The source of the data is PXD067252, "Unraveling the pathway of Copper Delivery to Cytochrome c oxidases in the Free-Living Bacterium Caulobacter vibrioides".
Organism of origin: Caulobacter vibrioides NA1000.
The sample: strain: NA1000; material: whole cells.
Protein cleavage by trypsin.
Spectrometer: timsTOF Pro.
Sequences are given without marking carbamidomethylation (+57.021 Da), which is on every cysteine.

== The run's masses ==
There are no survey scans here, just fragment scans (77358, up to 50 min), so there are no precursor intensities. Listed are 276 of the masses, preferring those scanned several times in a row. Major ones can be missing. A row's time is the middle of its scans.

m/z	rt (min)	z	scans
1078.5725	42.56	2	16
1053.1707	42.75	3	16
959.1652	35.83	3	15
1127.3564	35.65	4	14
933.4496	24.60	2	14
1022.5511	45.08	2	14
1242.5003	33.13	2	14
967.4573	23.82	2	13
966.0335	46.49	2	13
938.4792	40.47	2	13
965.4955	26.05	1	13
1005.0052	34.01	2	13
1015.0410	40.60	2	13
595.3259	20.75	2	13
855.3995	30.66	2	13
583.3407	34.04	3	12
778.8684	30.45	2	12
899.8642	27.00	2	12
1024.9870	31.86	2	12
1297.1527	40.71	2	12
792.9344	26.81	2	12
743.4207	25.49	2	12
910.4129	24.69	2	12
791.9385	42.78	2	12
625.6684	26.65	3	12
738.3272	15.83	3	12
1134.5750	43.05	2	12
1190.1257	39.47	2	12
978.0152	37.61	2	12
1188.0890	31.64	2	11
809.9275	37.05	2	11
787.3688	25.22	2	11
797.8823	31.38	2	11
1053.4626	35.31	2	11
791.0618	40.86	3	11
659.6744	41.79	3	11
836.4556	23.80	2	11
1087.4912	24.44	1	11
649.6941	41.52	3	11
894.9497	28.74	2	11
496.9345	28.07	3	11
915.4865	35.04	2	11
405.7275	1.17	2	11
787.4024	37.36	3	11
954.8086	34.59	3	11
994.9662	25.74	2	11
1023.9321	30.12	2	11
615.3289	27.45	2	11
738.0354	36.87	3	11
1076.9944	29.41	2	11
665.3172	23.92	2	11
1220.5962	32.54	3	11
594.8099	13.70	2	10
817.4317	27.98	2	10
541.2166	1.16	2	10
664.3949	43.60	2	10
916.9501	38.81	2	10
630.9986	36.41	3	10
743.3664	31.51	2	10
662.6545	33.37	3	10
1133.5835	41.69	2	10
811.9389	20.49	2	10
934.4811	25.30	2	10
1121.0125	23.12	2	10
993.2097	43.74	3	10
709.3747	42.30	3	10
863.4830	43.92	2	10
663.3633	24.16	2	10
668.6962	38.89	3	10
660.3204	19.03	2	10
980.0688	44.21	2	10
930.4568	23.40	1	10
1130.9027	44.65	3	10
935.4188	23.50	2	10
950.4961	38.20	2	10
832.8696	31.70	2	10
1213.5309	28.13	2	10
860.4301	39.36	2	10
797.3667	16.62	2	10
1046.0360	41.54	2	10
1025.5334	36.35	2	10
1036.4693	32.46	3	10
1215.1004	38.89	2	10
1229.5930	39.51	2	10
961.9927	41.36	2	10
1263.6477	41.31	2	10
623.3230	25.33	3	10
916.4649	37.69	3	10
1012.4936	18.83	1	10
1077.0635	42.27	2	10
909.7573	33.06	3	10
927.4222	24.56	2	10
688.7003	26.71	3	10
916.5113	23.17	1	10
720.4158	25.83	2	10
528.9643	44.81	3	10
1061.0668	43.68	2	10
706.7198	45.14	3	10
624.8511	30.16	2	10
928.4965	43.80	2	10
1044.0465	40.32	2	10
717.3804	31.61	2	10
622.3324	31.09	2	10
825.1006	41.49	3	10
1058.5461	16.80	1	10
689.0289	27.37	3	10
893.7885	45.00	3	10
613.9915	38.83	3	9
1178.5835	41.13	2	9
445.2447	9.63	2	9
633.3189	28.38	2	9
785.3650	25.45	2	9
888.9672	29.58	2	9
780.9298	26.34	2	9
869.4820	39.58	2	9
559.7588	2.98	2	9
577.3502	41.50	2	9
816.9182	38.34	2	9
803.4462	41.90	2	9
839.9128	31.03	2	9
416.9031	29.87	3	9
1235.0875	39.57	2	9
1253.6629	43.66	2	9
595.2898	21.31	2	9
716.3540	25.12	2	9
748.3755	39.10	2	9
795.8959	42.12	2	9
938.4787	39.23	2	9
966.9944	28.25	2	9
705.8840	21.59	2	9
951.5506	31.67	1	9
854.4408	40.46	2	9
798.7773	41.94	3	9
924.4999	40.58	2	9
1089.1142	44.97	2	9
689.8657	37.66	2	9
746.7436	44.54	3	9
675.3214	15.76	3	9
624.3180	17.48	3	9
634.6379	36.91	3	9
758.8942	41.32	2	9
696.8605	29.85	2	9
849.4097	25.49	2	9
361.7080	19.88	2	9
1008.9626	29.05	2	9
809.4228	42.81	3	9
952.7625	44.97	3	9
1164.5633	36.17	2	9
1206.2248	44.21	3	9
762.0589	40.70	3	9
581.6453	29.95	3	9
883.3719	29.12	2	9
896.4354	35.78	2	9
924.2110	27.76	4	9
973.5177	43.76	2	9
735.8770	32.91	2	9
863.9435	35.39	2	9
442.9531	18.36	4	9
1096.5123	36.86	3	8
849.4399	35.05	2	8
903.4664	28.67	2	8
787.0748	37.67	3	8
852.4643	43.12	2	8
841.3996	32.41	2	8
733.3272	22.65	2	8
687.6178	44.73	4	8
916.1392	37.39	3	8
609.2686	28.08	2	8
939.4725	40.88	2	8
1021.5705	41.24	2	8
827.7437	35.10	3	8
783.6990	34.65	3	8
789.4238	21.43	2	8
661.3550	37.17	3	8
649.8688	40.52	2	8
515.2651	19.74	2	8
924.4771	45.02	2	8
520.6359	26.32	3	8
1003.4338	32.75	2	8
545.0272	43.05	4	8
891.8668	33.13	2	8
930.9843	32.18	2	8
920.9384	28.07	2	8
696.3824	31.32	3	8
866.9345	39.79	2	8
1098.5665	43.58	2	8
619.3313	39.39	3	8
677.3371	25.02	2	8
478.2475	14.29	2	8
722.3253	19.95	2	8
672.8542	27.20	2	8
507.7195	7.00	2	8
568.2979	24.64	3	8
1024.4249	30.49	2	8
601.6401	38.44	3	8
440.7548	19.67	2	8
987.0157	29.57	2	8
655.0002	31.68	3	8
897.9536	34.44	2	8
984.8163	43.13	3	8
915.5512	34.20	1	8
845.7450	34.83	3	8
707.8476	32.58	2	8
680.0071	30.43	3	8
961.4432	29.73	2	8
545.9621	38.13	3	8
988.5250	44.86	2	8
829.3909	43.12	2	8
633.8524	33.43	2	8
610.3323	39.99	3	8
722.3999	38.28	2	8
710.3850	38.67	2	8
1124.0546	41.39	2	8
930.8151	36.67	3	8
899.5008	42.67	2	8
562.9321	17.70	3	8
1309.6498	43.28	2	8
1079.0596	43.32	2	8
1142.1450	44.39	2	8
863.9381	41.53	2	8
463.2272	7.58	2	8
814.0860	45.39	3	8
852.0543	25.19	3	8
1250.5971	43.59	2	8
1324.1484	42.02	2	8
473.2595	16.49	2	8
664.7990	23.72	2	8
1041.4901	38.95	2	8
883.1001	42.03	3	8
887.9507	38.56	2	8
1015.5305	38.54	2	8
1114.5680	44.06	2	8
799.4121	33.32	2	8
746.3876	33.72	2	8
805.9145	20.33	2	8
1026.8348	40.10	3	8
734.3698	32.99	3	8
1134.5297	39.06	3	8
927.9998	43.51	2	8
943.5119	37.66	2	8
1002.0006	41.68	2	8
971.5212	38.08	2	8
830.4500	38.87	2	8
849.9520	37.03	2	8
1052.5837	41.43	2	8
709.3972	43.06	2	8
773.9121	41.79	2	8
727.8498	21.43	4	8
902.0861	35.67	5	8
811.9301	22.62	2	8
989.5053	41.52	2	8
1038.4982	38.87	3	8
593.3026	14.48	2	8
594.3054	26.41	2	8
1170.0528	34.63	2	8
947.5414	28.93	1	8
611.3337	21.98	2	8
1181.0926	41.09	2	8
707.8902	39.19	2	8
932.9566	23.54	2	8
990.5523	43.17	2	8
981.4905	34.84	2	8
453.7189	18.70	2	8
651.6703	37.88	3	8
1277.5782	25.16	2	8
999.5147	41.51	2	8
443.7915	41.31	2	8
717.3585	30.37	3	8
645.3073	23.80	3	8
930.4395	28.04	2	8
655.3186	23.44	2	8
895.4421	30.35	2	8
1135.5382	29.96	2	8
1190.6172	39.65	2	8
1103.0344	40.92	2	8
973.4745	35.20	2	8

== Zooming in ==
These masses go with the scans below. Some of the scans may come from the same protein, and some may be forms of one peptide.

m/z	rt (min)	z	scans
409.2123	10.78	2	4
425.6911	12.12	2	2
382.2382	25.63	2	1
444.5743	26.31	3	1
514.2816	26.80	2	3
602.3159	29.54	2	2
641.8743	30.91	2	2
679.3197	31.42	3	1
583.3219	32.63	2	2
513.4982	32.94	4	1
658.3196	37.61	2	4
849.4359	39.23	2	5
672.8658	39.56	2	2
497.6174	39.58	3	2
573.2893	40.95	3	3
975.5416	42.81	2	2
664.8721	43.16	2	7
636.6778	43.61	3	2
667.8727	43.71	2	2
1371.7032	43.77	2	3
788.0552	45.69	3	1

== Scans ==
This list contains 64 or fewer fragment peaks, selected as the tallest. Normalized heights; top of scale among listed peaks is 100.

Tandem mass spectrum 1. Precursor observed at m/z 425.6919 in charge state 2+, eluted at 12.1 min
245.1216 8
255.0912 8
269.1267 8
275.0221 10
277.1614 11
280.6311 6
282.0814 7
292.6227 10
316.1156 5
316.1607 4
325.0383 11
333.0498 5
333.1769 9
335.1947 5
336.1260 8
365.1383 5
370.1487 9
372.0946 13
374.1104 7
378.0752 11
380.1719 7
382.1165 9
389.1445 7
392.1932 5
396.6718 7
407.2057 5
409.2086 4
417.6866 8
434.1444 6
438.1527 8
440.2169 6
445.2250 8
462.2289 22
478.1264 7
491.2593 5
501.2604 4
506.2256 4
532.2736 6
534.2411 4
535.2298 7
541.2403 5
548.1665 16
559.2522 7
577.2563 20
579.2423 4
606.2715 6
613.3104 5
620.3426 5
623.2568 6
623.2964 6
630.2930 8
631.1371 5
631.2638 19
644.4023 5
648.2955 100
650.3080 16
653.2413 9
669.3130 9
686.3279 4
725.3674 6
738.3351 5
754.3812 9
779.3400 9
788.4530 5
Peak annotations:
ion	m/z
y4	462.23
y5 +D	577.26
y6 +A	648.30
y7 +M	779.34
b4	389.14
y2-NH3	245.12
y3-NH3	316.16
y5-H2O	559.25
y6-H2O	630.29
y6-NH3	631.26
int ADE	316.12
Suggested sequence: AMADEASR (confidence 99%)

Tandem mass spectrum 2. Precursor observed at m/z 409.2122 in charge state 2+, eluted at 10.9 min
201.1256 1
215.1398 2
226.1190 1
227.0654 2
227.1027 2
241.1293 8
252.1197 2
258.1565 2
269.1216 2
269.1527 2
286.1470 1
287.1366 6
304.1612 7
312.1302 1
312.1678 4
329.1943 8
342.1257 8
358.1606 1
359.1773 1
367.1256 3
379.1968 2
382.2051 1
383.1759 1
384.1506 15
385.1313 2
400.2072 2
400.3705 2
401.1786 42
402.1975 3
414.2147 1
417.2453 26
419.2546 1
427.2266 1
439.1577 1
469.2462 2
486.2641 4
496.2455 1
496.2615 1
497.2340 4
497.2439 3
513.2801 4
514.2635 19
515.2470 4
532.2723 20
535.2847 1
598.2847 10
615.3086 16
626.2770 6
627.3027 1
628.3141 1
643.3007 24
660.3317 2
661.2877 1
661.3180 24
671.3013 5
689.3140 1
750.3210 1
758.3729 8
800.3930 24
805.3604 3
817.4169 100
Peak annotations:
ion	m/z
y2 +ER	304.16
y3 +L	417.25
y4 +S(-18.01)	486.26
b2 +IS	201.13
b4 +MS(-18.01)	401.18
b5 +L	514.26
b6 +E	643.30
y2-H2O	286.15
y2-NH3	287.14
y4-NH3	469.25
b4-H2O	383.18
b5-H2O	496.26
precursor-H2O(2+)	400.21
precursor	817.42
Suggested sequence: ISMS(-18.01)LER (confidence 80%); else something unlisted (confidence 20%)

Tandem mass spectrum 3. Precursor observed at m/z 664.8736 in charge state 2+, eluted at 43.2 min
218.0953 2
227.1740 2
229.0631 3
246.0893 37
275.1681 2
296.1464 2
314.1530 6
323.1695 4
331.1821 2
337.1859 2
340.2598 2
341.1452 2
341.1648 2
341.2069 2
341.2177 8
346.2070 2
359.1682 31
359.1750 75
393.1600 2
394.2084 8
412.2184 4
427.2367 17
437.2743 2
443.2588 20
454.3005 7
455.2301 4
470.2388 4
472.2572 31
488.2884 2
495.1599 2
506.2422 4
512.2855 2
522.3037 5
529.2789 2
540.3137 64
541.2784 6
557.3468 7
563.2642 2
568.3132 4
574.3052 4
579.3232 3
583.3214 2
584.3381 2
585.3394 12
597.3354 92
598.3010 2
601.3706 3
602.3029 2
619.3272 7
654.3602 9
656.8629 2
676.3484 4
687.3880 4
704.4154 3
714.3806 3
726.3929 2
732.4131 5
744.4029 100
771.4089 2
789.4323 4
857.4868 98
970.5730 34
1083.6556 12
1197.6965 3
Peak annotations:
ion	m/z
y3 +AGK	275.17
y4 +A	346.21
y5 +P	443.26
y6 +P	540.31
y7 +G	597.34
y8 +F	744.40
y9 +L	857.49
y10 +I	970.57
y11 +L	1083.66
y12 +N	1197.70
b2 +MN	246.09
b3 +L	359.18
b4 +I	472.26
b5 +L	585.34
b6 +F	732.41
b7 +G	789.43
b2-NH3	229.06
b3-H2O	341.16
b4-NH3	455.23
b5-NH3	568.31
a2	218.10
a3	331.18
a5	557.35
a6	704.42
int LI	227.17
int GPPA	323.17
int PPAA	337.19
int LIL	340.26
int NLI	341.22
int PPAAG	394.21
int NLIL	454.30
Suggested sequence: MNLILFGPPAAGK (confidence 99%)

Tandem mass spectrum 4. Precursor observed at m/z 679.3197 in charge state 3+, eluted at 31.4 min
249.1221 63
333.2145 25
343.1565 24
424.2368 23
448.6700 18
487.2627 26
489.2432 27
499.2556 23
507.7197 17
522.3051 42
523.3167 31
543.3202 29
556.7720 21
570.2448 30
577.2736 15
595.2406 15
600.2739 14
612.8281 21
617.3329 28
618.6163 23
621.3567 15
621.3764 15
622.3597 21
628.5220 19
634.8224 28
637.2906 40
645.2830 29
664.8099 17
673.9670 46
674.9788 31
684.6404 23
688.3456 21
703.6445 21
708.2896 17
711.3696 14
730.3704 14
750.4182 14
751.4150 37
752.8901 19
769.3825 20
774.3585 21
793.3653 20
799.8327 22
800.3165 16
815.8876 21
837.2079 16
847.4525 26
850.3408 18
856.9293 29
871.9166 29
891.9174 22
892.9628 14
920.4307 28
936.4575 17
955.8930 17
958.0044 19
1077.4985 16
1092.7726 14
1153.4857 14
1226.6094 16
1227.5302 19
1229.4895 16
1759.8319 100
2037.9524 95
Peak annotations:
ion	m/z
y4	522.31
y5 +V	621.38
y6 +E	750.42
y7 +P	847.45
y7(2+)	424.24
y14(2+)	815.89
y15 +E	1759.83
b10(2+)	595.24
b12(2+) +PE	708.29
y15-NH3(2+)	871.92
a2	249.12
Suggested sequence: FEEQGRPDDN(+0.98)PEVFVTR (confidence 30%); else FEEQ(+0.98)GRPDDNPEVFVTR (confidence 20%); else something unlisted (confidence 50%)
Same sequence; the site is what is uncertain.

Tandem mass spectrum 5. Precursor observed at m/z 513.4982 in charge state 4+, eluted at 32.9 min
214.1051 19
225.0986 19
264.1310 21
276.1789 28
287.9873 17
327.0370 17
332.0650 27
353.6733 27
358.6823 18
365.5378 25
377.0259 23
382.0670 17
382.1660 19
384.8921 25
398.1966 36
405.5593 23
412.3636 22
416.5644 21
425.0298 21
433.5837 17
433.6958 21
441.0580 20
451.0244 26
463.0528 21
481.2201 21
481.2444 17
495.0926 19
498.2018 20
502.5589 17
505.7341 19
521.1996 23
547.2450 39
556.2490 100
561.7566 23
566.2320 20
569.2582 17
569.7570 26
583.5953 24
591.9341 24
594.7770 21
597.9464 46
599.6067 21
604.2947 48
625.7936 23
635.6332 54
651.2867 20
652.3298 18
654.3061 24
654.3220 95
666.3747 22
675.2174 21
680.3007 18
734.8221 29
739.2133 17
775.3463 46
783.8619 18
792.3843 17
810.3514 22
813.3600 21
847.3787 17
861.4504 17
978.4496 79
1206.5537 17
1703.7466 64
Peak annotations:
ion	m/z
y3(2+) +HDR	214.11
y4 +E	556.25
y6 +HV	792.38
y7 +W	978.45
y8(2+) +D	547.25
y9 +L	1206.55
y10(2+) +T	654.31
y12(2+) +VC	783.86
y13 +H	1703.75
y6-NH3	775.35
y7-NH3(2+)	481.22
y9-H2O(2+)	594.78
Suggested sequence: FLSHVCTLDWHVEHDR (confidence 90%)

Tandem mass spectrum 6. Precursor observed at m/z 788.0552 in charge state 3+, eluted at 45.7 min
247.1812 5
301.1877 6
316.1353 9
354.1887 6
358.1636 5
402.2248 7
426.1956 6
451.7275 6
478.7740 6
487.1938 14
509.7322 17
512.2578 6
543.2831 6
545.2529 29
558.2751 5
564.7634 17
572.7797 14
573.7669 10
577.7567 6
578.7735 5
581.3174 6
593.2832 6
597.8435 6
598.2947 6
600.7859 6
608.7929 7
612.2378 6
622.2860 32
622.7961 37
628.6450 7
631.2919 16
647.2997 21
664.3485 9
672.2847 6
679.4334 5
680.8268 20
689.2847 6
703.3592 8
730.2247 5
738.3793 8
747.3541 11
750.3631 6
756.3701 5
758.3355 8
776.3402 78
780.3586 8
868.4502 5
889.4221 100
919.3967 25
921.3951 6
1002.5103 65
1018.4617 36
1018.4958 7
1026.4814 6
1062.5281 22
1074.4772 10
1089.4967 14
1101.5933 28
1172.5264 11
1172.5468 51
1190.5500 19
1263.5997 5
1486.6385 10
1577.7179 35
Peak annotations:
ion	m/z
y6	647.30
y7 +E	776.34
y8 +I	889.42
y9 +I	1002.51
y10 +V	1101.59
b4	487.19
b6 +IF	747.35
b8 +GD	919.40
b9 +V	1018.46
b9(2+)	509.73
b10 +A	1089.50
b10(2+)	545.25
b11 +T	1190.55
b12(2+) +A	631.29
b13(2+) +V	680.83
y7-H2O	758.34
y13-NH3(2+)	664.35
b11-H2O	1172.55
b12-H2O(2+)	622.29
int IED	358.16
Suggested sequence: DSHFIFGDVATAVIIEDADQAK (confidence 99%)

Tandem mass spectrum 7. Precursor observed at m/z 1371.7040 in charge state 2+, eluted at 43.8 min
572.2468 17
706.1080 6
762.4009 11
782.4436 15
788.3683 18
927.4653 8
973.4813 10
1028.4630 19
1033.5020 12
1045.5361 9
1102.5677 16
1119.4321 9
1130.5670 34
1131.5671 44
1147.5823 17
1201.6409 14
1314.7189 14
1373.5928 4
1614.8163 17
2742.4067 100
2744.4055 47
Peak annotations:
ion	m/z
y6	762.40
y9 +PSS	1033.50
y10 +P	1130.57
y12 +AL	1314.72
b10	973.48
b6-NH3	572.25
precursor	2742.41
y10+i	1131.57
Suggested sequence: FNAANAEAIAAGEVVALPPSSPEFIEK (confidence 60%); else something unlisted (confidence 40%)

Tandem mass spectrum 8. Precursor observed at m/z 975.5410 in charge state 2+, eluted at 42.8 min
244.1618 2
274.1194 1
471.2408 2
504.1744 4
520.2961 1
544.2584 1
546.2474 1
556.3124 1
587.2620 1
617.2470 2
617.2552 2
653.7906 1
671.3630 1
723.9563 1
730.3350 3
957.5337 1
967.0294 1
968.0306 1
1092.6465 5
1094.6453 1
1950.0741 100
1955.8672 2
Peak annotations:
ion	m/z
y2 +PK	244.16
y5 +TPN	556.31
y11	1092.65
y14(2+) +LIK	723.96
b4	504.17
b5 +L	617.26
b6 +I	730.34
a2	274.12
precursor-NH3(2+)	967.03
precursor	1950.07
Suggested sequence: DWSDLIKPGVAVITPNPK (confidence 90%)

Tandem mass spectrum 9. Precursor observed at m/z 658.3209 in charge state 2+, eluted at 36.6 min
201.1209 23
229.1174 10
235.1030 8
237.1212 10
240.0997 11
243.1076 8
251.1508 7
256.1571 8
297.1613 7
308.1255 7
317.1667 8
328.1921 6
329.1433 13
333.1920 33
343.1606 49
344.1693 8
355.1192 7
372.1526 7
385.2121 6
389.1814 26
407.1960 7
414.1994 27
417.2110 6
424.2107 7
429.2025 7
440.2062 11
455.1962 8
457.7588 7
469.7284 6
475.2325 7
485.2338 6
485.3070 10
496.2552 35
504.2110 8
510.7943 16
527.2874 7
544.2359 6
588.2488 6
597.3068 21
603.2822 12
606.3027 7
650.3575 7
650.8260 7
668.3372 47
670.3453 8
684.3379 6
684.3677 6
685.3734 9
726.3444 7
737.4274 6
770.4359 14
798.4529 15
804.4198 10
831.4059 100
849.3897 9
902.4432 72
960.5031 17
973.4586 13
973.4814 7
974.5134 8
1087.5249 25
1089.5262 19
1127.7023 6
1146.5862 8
Peak annotations:
ion	m/z
y2 +WK	333.19
y3 +Y	496.26
y4 +T	597.31
y5 +A	668.34
y6 +Y	831.41
y7 +A	902.44
y8 +A	973.48
y9 +N	1087.52
b2 +DI	229.12
b3 +N	343.16
b4 +A	414.20
b5 +A	485.23
y6-H2O(2+)	407.20
a2	201.12
Suggested sequence: DINAAYATYWK (confidence 99%)

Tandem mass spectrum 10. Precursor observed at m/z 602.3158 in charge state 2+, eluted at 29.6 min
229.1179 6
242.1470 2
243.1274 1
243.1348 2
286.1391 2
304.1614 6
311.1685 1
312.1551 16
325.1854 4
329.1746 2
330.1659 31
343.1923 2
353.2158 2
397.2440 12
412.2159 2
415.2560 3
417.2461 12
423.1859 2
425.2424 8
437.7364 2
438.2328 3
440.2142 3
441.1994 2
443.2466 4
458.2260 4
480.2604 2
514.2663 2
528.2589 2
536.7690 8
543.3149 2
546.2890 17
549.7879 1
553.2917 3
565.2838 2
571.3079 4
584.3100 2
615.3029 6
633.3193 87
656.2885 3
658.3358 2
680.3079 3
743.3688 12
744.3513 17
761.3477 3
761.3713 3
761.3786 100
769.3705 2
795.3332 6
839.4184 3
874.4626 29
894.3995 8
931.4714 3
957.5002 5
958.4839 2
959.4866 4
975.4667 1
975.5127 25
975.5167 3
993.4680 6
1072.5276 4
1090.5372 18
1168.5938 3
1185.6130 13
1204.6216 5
Peak annotations:
ion	m/z
y2 +ER	304.16
y3 +I	417.25
y4 +E	546.29
y5 +S	633.32
y6 +Q	761.38
y7 +L	874.46
y7(2+)	437.74
y8 +T	975.51
y9 +D	1090.54
b2 +LD	229.12
b3 +T	330.17
b4 +L	443.25
b5 +Q	571.31
b6 +S	658.34
y6-H2O	743.37
y6-NH3	744.35
y8-H2O	957.50
y8-NH3	958.48
y9-H2O	1072.53
y9-H2O(2+)	536.77
b3-H2O	312.16
b4-H2O	425.24
b7-H2O	769.37
a4	415.26
a5	543.31
int EI	243.13
int DTLQ	458.23
Suggested sequence: LDTLQSEIER (confidence 99%)
Probably co-isolated: VLVVDDSATMR/2 at m/z 603.32, with y6 680.31, y7 795.33, y8 894.40, y9 993.47

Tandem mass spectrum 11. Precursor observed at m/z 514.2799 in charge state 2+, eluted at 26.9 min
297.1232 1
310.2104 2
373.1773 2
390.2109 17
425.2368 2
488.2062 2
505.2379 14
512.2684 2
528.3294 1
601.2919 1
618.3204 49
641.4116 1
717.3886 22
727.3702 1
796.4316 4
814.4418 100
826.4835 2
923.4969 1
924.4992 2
Peak annotations:
ion	m/z
y4	390.21
y5 +D	505.24
y6 +L	618.32
y7 +V	717.39
y8 +P	814.44
y5-NH3	488.21
y6-NH3	601.29
y8-H2O	796.43
int PVL	310.21
int PVLD	425.24
int PVLDS	512.27
Suggested sequence: NVPVLDSGAR (confidence 99%)

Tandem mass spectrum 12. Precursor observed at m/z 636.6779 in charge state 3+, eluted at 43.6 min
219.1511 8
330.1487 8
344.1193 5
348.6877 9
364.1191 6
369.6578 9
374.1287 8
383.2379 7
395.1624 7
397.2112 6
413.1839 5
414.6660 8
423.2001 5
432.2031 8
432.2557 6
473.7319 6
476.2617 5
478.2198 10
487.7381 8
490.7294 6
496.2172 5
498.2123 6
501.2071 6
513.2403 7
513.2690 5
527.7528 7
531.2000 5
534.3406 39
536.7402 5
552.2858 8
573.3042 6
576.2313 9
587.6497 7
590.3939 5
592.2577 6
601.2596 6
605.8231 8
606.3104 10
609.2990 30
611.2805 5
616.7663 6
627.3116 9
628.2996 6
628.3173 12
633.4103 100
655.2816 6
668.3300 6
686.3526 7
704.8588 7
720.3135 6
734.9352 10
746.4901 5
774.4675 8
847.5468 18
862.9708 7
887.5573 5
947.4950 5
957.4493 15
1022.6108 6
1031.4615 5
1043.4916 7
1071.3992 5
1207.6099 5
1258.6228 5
Peak annotations:
ion	m/z
y4	534.34
y5 +V	633.41
y6 +I	746.49
y7 +T	847.55
b6	627.31
b6-H2O	609.30
b10-H2O	1043.49
int PNNSTP	611.28
Suggested sequence: LPNNSTPYSSTIVFLVR (confidence 90%)

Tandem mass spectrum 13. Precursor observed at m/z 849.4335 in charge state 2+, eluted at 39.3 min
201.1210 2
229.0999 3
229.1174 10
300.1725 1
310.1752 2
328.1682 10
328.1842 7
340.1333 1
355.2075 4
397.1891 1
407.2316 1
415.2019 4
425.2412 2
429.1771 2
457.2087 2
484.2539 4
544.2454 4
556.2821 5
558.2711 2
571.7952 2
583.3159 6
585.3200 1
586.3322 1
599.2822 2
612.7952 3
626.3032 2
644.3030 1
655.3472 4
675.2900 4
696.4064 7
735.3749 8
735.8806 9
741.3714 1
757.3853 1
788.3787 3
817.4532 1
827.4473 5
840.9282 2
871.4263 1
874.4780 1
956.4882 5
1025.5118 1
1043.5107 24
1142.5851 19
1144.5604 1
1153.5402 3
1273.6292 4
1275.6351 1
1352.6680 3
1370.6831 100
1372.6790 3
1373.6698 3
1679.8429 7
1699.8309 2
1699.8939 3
Peak annotations:
ion	m/z
y3 +HAK	355.21
y4 +E	484.25
y5 +V	583.32
y6 +I	696.41
y7 +M	827.45
y8 +E	956.49
y9 +S	1043.51
y10 +V	1142.59
y10(2+)	571.80
y11 +M	1273.63
y12 +P	1370.68
y13(2+) +V	735.37
b2 +EV	229.12
b3 +V	328.18
b4 +P	425.24
b5 +M	556.28
b6 +V	655.35
b8 +SE	871.43
y9-H2O	1025.51
y12-H2O	1352.67
b3-H2O	310.18
b4-H2O	407.23
a2	201.12
precursor-NH3(2+)	840.93
int PM	229.10
int VPM	328.17
int PMVS	415.20
int PMVSE	544.25
y13(2+)+i	735.88
Suggested sequence: EVVPMVSEMIVEHAK (confidence 99%)

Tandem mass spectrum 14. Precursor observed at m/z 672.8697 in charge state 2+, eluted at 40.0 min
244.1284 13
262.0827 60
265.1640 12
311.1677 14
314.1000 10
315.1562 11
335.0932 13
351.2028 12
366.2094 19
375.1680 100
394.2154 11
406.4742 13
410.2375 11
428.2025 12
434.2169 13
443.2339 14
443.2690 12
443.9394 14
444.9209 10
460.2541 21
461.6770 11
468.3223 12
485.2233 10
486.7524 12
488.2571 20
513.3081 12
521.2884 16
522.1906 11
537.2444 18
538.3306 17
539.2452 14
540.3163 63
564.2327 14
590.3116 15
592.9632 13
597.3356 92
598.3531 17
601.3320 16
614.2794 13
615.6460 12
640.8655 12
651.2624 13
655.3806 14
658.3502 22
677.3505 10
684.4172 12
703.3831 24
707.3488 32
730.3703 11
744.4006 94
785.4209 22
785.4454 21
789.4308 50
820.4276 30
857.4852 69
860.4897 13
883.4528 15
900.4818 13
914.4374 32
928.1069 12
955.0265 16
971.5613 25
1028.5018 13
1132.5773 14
Compared with scan 3, this peptide measures about 15.99 Da heavier. Recurring here: that scan's y5, y6, y7, y8 and y9. Shifted by that mass: scan 3's b2 to 262.08, b3 to 375.17, b4 to 488.26, b5 to 601.33.
Peak annotations:
ion	m/z
y5	443.27
y6 +P	540.32
y7 +G	597.34
y8 +F	744.40
y9 +L	857.49
b2 +M(+15.99)N	262.08
b3 +L	375.17
b4 +I	488.26
b5 +L	601.33
b3-CH4SO	311.17
a4	460.25
precursor-CH4SO(2+)	640.87
Suggested sequence: M(+15.99)NLILFGPPAAGK (confidence 99%)

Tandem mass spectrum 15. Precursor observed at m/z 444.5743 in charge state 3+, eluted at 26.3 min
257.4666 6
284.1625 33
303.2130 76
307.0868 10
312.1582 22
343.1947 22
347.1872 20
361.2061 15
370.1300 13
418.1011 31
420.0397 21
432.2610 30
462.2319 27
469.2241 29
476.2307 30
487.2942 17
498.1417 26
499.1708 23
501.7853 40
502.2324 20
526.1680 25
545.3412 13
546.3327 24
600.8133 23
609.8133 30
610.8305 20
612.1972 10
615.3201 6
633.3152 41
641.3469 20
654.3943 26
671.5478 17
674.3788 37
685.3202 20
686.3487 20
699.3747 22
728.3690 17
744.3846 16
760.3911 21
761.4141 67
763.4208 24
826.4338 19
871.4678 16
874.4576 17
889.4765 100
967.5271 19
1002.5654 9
Against scan 10, the neutral mass is about 128.08 Da heavier. Moved by the same mass: that scan's y3 to 545.34 (y4 here), y4 to 674.38 (y5 here), y5 to 761.41 (y6 here), y6 to 889.48 (y7 here), y7 to 1002.57 (y8 here).
Peak annotations:
ion	m/z
y2 +RK	303.21
y3 +E	432.26
y4 +I	545.34
y5 +E	674.38
y6 +S	761.41
y7 +Q	889.48
y8 +L	1002.57
y8(2+)	501.79
y10(2+) +DT	609.81
y6-NH3	744.38
y7-H2O	871.47
y10-H2O(2+)	600.81
b3-H2O	312.16
Suggested sequence: LDTLQSEIERK (confidence 90%)

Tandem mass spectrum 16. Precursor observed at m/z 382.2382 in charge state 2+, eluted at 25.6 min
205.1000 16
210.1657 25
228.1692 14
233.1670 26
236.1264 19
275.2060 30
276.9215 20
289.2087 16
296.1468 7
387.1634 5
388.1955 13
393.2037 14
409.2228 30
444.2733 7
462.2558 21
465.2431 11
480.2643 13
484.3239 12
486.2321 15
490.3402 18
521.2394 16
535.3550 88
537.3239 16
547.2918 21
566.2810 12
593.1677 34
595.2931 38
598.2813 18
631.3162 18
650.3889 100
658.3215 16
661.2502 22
Peak annotations: no assignments
Suggested sequence: not identified

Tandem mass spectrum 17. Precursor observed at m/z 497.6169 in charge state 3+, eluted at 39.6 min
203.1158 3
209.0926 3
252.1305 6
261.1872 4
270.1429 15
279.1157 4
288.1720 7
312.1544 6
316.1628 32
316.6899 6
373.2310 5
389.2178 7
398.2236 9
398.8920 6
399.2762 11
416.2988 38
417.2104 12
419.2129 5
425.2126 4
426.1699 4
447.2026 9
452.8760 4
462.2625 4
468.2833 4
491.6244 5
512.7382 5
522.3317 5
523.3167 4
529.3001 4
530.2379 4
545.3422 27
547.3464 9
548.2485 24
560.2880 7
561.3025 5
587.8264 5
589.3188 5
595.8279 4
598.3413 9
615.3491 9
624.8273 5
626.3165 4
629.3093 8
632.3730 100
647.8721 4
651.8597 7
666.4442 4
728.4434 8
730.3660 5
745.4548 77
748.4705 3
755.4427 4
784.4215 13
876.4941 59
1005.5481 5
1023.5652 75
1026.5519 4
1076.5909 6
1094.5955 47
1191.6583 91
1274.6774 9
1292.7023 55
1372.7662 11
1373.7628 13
Peak annotations:
ion	m/z
y3 +LKR	416.30
y4 +E	545.34
y5 +S	632.37
y5(2+)	316.69
y6 +I	745.45
y6(2+)	373.23
y7 +M	876.49
y8 +F	1023.57
y9 +A	1094.60
y10 +P	1191.66
y11 +T	1292.70
b5	468.28
b6 +F	615.35
y3-NH3	399.28
y8-H2O	1005.55
y9-H2O	1076.59
y10-NH3(2+)	587.83
y11-H2O	1274.68
y12-H2O	1373.76
int TPA	270.14
int FM	279.12
int PAF	316.16
int TPAF	417.21
int PAFM	447.20
int PAFMI	560.29
Suggested sequence: VVTPAFMISELKR (confidence 99%)

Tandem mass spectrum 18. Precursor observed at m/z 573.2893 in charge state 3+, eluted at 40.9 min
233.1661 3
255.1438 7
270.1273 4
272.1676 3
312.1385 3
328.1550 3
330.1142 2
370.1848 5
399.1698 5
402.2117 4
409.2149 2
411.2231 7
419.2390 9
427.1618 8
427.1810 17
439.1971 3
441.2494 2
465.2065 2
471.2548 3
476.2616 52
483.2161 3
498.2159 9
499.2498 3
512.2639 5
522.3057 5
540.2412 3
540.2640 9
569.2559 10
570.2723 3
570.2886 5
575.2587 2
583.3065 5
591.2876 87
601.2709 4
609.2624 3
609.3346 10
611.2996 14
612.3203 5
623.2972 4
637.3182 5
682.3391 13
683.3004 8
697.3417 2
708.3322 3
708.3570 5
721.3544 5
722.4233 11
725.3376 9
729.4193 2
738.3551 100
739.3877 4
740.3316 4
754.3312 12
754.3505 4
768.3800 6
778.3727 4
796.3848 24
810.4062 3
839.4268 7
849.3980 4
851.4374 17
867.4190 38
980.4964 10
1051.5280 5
Peak annotations:
ion	m/z
y2 +PR	272.17
y3 +F	419.24
y4 +G	476.26
y5 +D	591.29
y6 +F	738.36
y7 +I	851.44
b4	411.22
b5 +E	540.26
b6 +A	611.30
b7 +A	682.34
b9 +GG	796.38
b10 +A	867.42
b11 +I	980.50
y2-NH3	255.14
y3-NH3	402.21
b8-H2O	721.35
b9-H2O	778.37
b10-H2O	849.40
a6	583.31
a10	839.43
int PEAE	427.18
int PEAEA	498.22
int PEAEAA	569.26
Suggested sequence: LPEAEAAGGAIFDGFPR (confidence 98%)

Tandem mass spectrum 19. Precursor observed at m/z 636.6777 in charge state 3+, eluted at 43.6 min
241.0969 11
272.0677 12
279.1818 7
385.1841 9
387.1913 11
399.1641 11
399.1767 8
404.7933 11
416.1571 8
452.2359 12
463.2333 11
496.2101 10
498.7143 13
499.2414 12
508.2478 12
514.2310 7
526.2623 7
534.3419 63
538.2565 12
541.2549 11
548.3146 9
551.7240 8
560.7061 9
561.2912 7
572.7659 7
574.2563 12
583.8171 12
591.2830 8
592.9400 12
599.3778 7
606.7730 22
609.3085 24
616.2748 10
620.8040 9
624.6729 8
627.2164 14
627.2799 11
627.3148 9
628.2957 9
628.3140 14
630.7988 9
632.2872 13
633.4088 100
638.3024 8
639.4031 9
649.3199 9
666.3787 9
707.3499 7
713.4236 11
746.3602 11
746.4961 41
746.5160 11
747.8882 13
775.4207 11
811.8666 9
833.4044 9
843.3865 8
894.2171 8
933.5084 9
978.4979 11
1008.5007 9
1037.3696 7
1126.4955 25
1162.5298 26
Same precursor as scan 12 and at about the same time. The peaks in common include that scan's b6, y4, y5 and y6.
Peak annotations:
ion	m/z
y4	534.34
y5 +V	633.41
y6 +I	746.50
b5	526.26
b6 +T	627.31
b11	1162.53
b5-H2O	508.25
b6-H2O	609.31
int PYSSTI	649.32
Suggested sequence: LPNNSTPYSSTIVFLVR (confidence 90%)

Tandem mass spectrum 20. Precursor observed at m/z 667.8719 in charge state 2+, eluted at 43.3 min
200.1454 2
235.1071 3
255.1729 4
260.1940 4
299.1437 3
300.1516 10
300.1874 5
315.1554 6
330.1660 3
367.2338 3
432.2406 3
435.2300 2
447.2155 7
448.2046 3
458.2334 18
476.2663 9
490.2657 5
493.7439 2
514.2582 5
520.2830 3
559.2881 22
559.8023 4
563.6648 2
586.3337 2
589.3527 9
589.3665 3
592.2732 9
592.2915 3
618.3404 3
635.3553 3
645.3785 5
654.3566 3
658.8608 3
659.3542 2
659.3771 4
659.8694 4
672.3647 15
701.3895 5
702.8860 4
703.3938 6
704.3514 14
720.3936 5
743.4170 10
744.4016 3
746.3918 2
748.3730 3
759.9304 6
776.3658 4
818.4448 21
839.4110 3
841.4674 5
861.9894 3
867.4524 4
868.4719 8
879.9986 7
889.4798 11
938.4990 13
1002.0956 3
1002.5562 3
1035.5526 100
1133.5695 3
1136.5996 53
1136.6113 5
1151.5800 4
Relative to scan 17, the neutral mass is about 156.10 Da lighter. Moved by the same mass: that scan's y3 to 260.19 (y2 here), y5 to 476.27 (y4 here), y6 to 589.35 (y5 here), y7 to 720.39 (y6 here), y8 to 867.45 (y7 here).
Peak annotations:
ion	m/z
y2 +LK	260.19
y4 +SE	476.27
y5 +I	589.35
y6 +M	720.39
y7 +F	867.45
y8 +A	938.50
y9 +P	1035.55
y10 +T	1136.60
y11(2+) +V	618.34
b3 +VVT	300.19
b7	746.39
y10-H2O(2+)	559.80
b8-H2O	841.47
precursor-H2O(2+)	658.86
precursor-NH3(2+)	659.35
int ISE	330.17
Suggested sequence: VVTPAFMISELK (confidence 99%)

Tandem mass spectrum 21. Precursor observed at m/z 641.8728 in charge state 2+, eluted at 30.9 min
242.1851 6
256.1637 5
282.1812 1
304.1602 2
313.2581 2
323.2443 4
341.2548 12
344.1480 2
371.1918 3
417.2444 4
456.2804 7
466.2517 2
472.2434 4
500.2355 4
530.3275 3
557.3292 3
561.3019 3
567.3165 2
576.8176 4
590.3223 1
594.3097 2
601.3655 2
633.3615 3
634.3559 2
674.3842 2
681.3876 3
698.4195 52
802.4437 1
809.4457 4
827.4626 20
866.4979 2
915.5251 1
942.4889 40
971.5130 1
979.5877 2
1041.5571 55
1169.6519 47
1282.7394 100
Peak annotations:
ion	m/z
y2 +ER	304.16
y3 +I	417.24
y4 +L	530.33
y5 +A	601.37
y6 +P	698.42
y7 +E	827.46
y8 +D	942.49
y9 +V	1041.56
y10 +K	1169.65
b2 +LK	242.19
b3 +V	341.25
b4 +D	456.28
b8	866.50
b9 +I	979.59
y6-NH3	681.39
y7-H2O	809.45
y10-NH3(2+)	576.82
b3-H2O	323.24
b5-H2O	567.32
a3	313.26
precursor-NH3(2+)	633.36
precursor	1282.74
int PAL	282.18
int VDE	344.15
int KVDE	472.24
Suggested sequence: LKVDEPALIER (confidence 99%)

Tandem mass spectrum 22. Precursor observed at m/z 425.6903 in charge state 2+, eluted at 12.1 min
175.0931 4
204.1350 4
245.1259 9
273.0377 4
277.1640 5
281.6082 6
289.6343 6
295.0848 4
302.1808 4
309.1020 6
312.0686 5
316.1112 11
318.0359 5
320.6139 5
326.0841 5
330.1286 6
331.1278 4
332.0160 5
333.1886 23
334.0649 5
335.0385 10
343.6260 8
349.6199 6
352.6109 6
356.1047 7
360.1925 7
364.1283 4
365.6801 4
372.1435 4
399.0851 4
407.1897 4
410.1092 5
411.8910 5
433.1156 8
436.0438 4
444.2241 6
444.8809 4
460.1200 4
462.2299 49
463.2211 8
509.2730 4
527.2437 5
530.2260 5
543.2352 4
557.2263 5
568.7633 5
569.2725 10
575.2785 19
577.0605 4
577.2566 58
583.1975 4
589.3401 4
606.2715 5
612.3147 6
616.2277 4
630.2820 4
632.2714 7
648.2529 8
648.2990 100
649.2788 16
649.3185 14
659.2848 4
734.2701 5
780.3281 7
Same precursor as scan 1 and at about the same time. The peaks in common include that scan's y4, y5 and y6.
Peak annotations:
ion	m/z
y3 +ASR	333.19
y4 +E	462.23
y5 +D	577.26
y6 +A	648.30
y2-NH3	245.13
y4-H2O	444.22
y6-H2O	630.28
a2	175.09
int ADE	316.11
Suggested sequence: AMADEASR (confidence 99%)

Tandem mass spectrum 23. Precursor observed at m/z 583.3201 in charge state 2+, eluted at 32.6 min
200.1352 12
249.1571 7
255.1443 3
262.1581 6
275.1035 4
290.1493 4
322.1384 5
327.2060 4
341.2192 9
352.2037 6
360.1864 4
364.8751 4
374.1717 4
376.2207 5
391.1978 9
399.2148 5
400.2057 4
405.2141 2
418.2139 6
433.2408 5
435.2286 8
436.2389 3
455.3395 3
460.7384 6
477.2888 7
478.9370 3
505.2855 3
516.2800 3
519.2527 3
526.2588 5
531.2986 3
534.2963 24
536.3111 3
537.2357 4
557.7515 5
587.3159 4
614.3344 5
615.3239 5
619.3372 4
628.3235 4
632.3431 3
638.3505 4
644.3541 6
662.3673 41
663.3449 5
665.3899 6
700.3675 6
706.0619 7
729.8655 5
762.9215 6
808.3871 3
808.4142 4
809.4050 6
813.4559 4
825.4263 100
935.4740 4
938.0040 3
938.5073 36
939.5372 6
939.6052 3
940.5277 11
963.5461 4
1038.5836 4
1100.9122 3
Peak annotations:
ion	m/z
y3 +YPR	435.23
y4 +V	534.30
y5 +Q	662.37
y6 +Y	825.43
y7 +I	938.51
b4	341.22
b6 +YQ	632.34
y2-NH3	255.14
y3-NH3	418.21
y6-NH3	808.39
b6-H2O	614.33
b6-NH3	615.32
int VIY	376.22
int YQV	391.20
int IYQ	405.21
Suggested sequence: GAVIYQVYPR (confidence 99%)

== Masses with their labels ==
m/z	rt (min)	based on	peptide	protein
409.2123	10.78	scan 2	ISMS(-18.01)LER (uncertain)	phoU, if the peptide is right
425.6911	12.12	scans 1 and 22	AMADEASR	HipB-related transcriptional regulatory protein (A0A0H3CB76)
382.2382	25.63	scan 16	unknown	-
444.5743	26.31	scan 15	LDTLQSEIERK	phoU
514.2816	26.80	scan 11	NVPVLDSGAR	ABC-type sulfate transport system, periplasmic component (A0A0H3C475)
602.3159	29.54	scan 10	LDTLQSEIER	phoU
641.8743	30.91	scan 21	LKVDEPALIER	adk
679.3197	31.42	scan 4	FEEQGRPDDN(+0.98)PEVFVTR (only a guess)	adk, if the peptide is right
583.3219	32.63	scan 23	GAVIYQVYPR	Alpha-glucosidase (A0A0H3CAH1)
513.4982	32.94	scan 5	FLSHVCTLDWHVEHDR	Haloacid dehalogenase superfamily, subfamily IA (A0A0H3CEW8)
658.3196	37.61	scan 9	DINAAYATYWK	ABC-type sulfate transport system, periplasmic component (A0A0H3C475)
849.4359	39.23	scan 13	EVVPMVSEMIVEHAK	3-oxoacyl-(Acyl-carrier-protein) synthase III (A0A0H3C9K7)
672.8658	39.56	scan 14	M(+15.99)NLILFGPPAAGK	adk
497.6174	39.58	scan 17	VVTPAFMISELKR	fliP
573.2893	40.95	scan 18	LPEAEAAGGAIFDGFPR	adk
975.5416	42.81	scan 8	DWSDLIKPGVAVITPNPK	ABC-type sulfate transport system, periplasmic component (A0A0H3C475)
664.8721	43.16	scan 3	MNLILFGPPAAGK	adk
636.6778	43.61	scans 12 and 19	LPNNSTPYSSTIVFLVR	ABC-type sulfate transport system, periplasmic component (A0A0H3C475)
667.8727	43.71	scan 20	VVTPAFMISELK	fliP
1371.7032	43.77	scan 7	FNAANAEAIAAGEVVALPPSSPEFIEK (uncertain)	3-oxoacyl-(Acyl-carrier-protein) synthase III (A0A0H3C9K7), if the peptide is right
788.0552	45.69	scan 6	DSHFIFGDVATAVIIEDADQAK	3-oxoacyl-(Acyl-carrier-protein) synthase III (A0A0H3C9K7)

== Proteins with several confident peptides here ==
- Scans 3, 14, 18 and 21: 3 peptides of Adenylate kinase (adk, B8H4F5). These scans cover residues 1-13, 72-88 and 113-123 of its 191 residues. Scan 4 may belong here too.
- Scans 6 and 13: 2 peptides of 3-oxoacyl-(Acyl-carrier-protein) synthase III (CCNA_01509, A0A0H3C9K7). These scans cover residues 196-217 and 267-281 of its 371 residues. Scan 7 may belong here too.
- Scans 8, 9, 11, 12 and 19: 4 peptides of ABC-type sulfate transport system, periplasmic component (CCNA_00288, A0A0H3C475). These scans cover residues 57-67, 125-141, 150-167 and 204-213 of its 349 residues.
- Scans 10 and 15: 2 peptides of Phosphate-specific transport system accessory protein PhoU homolog (phoU, B8GYG5). These scans cover residues 56-66 of its 230 residues. Scan 2 may belong here too.
- Scans 17 and 20: 2 peptides of Flagellar biosynthetic protein FliP (fliP, Q45980). These scans cover residues 186-198 of its 266 residues.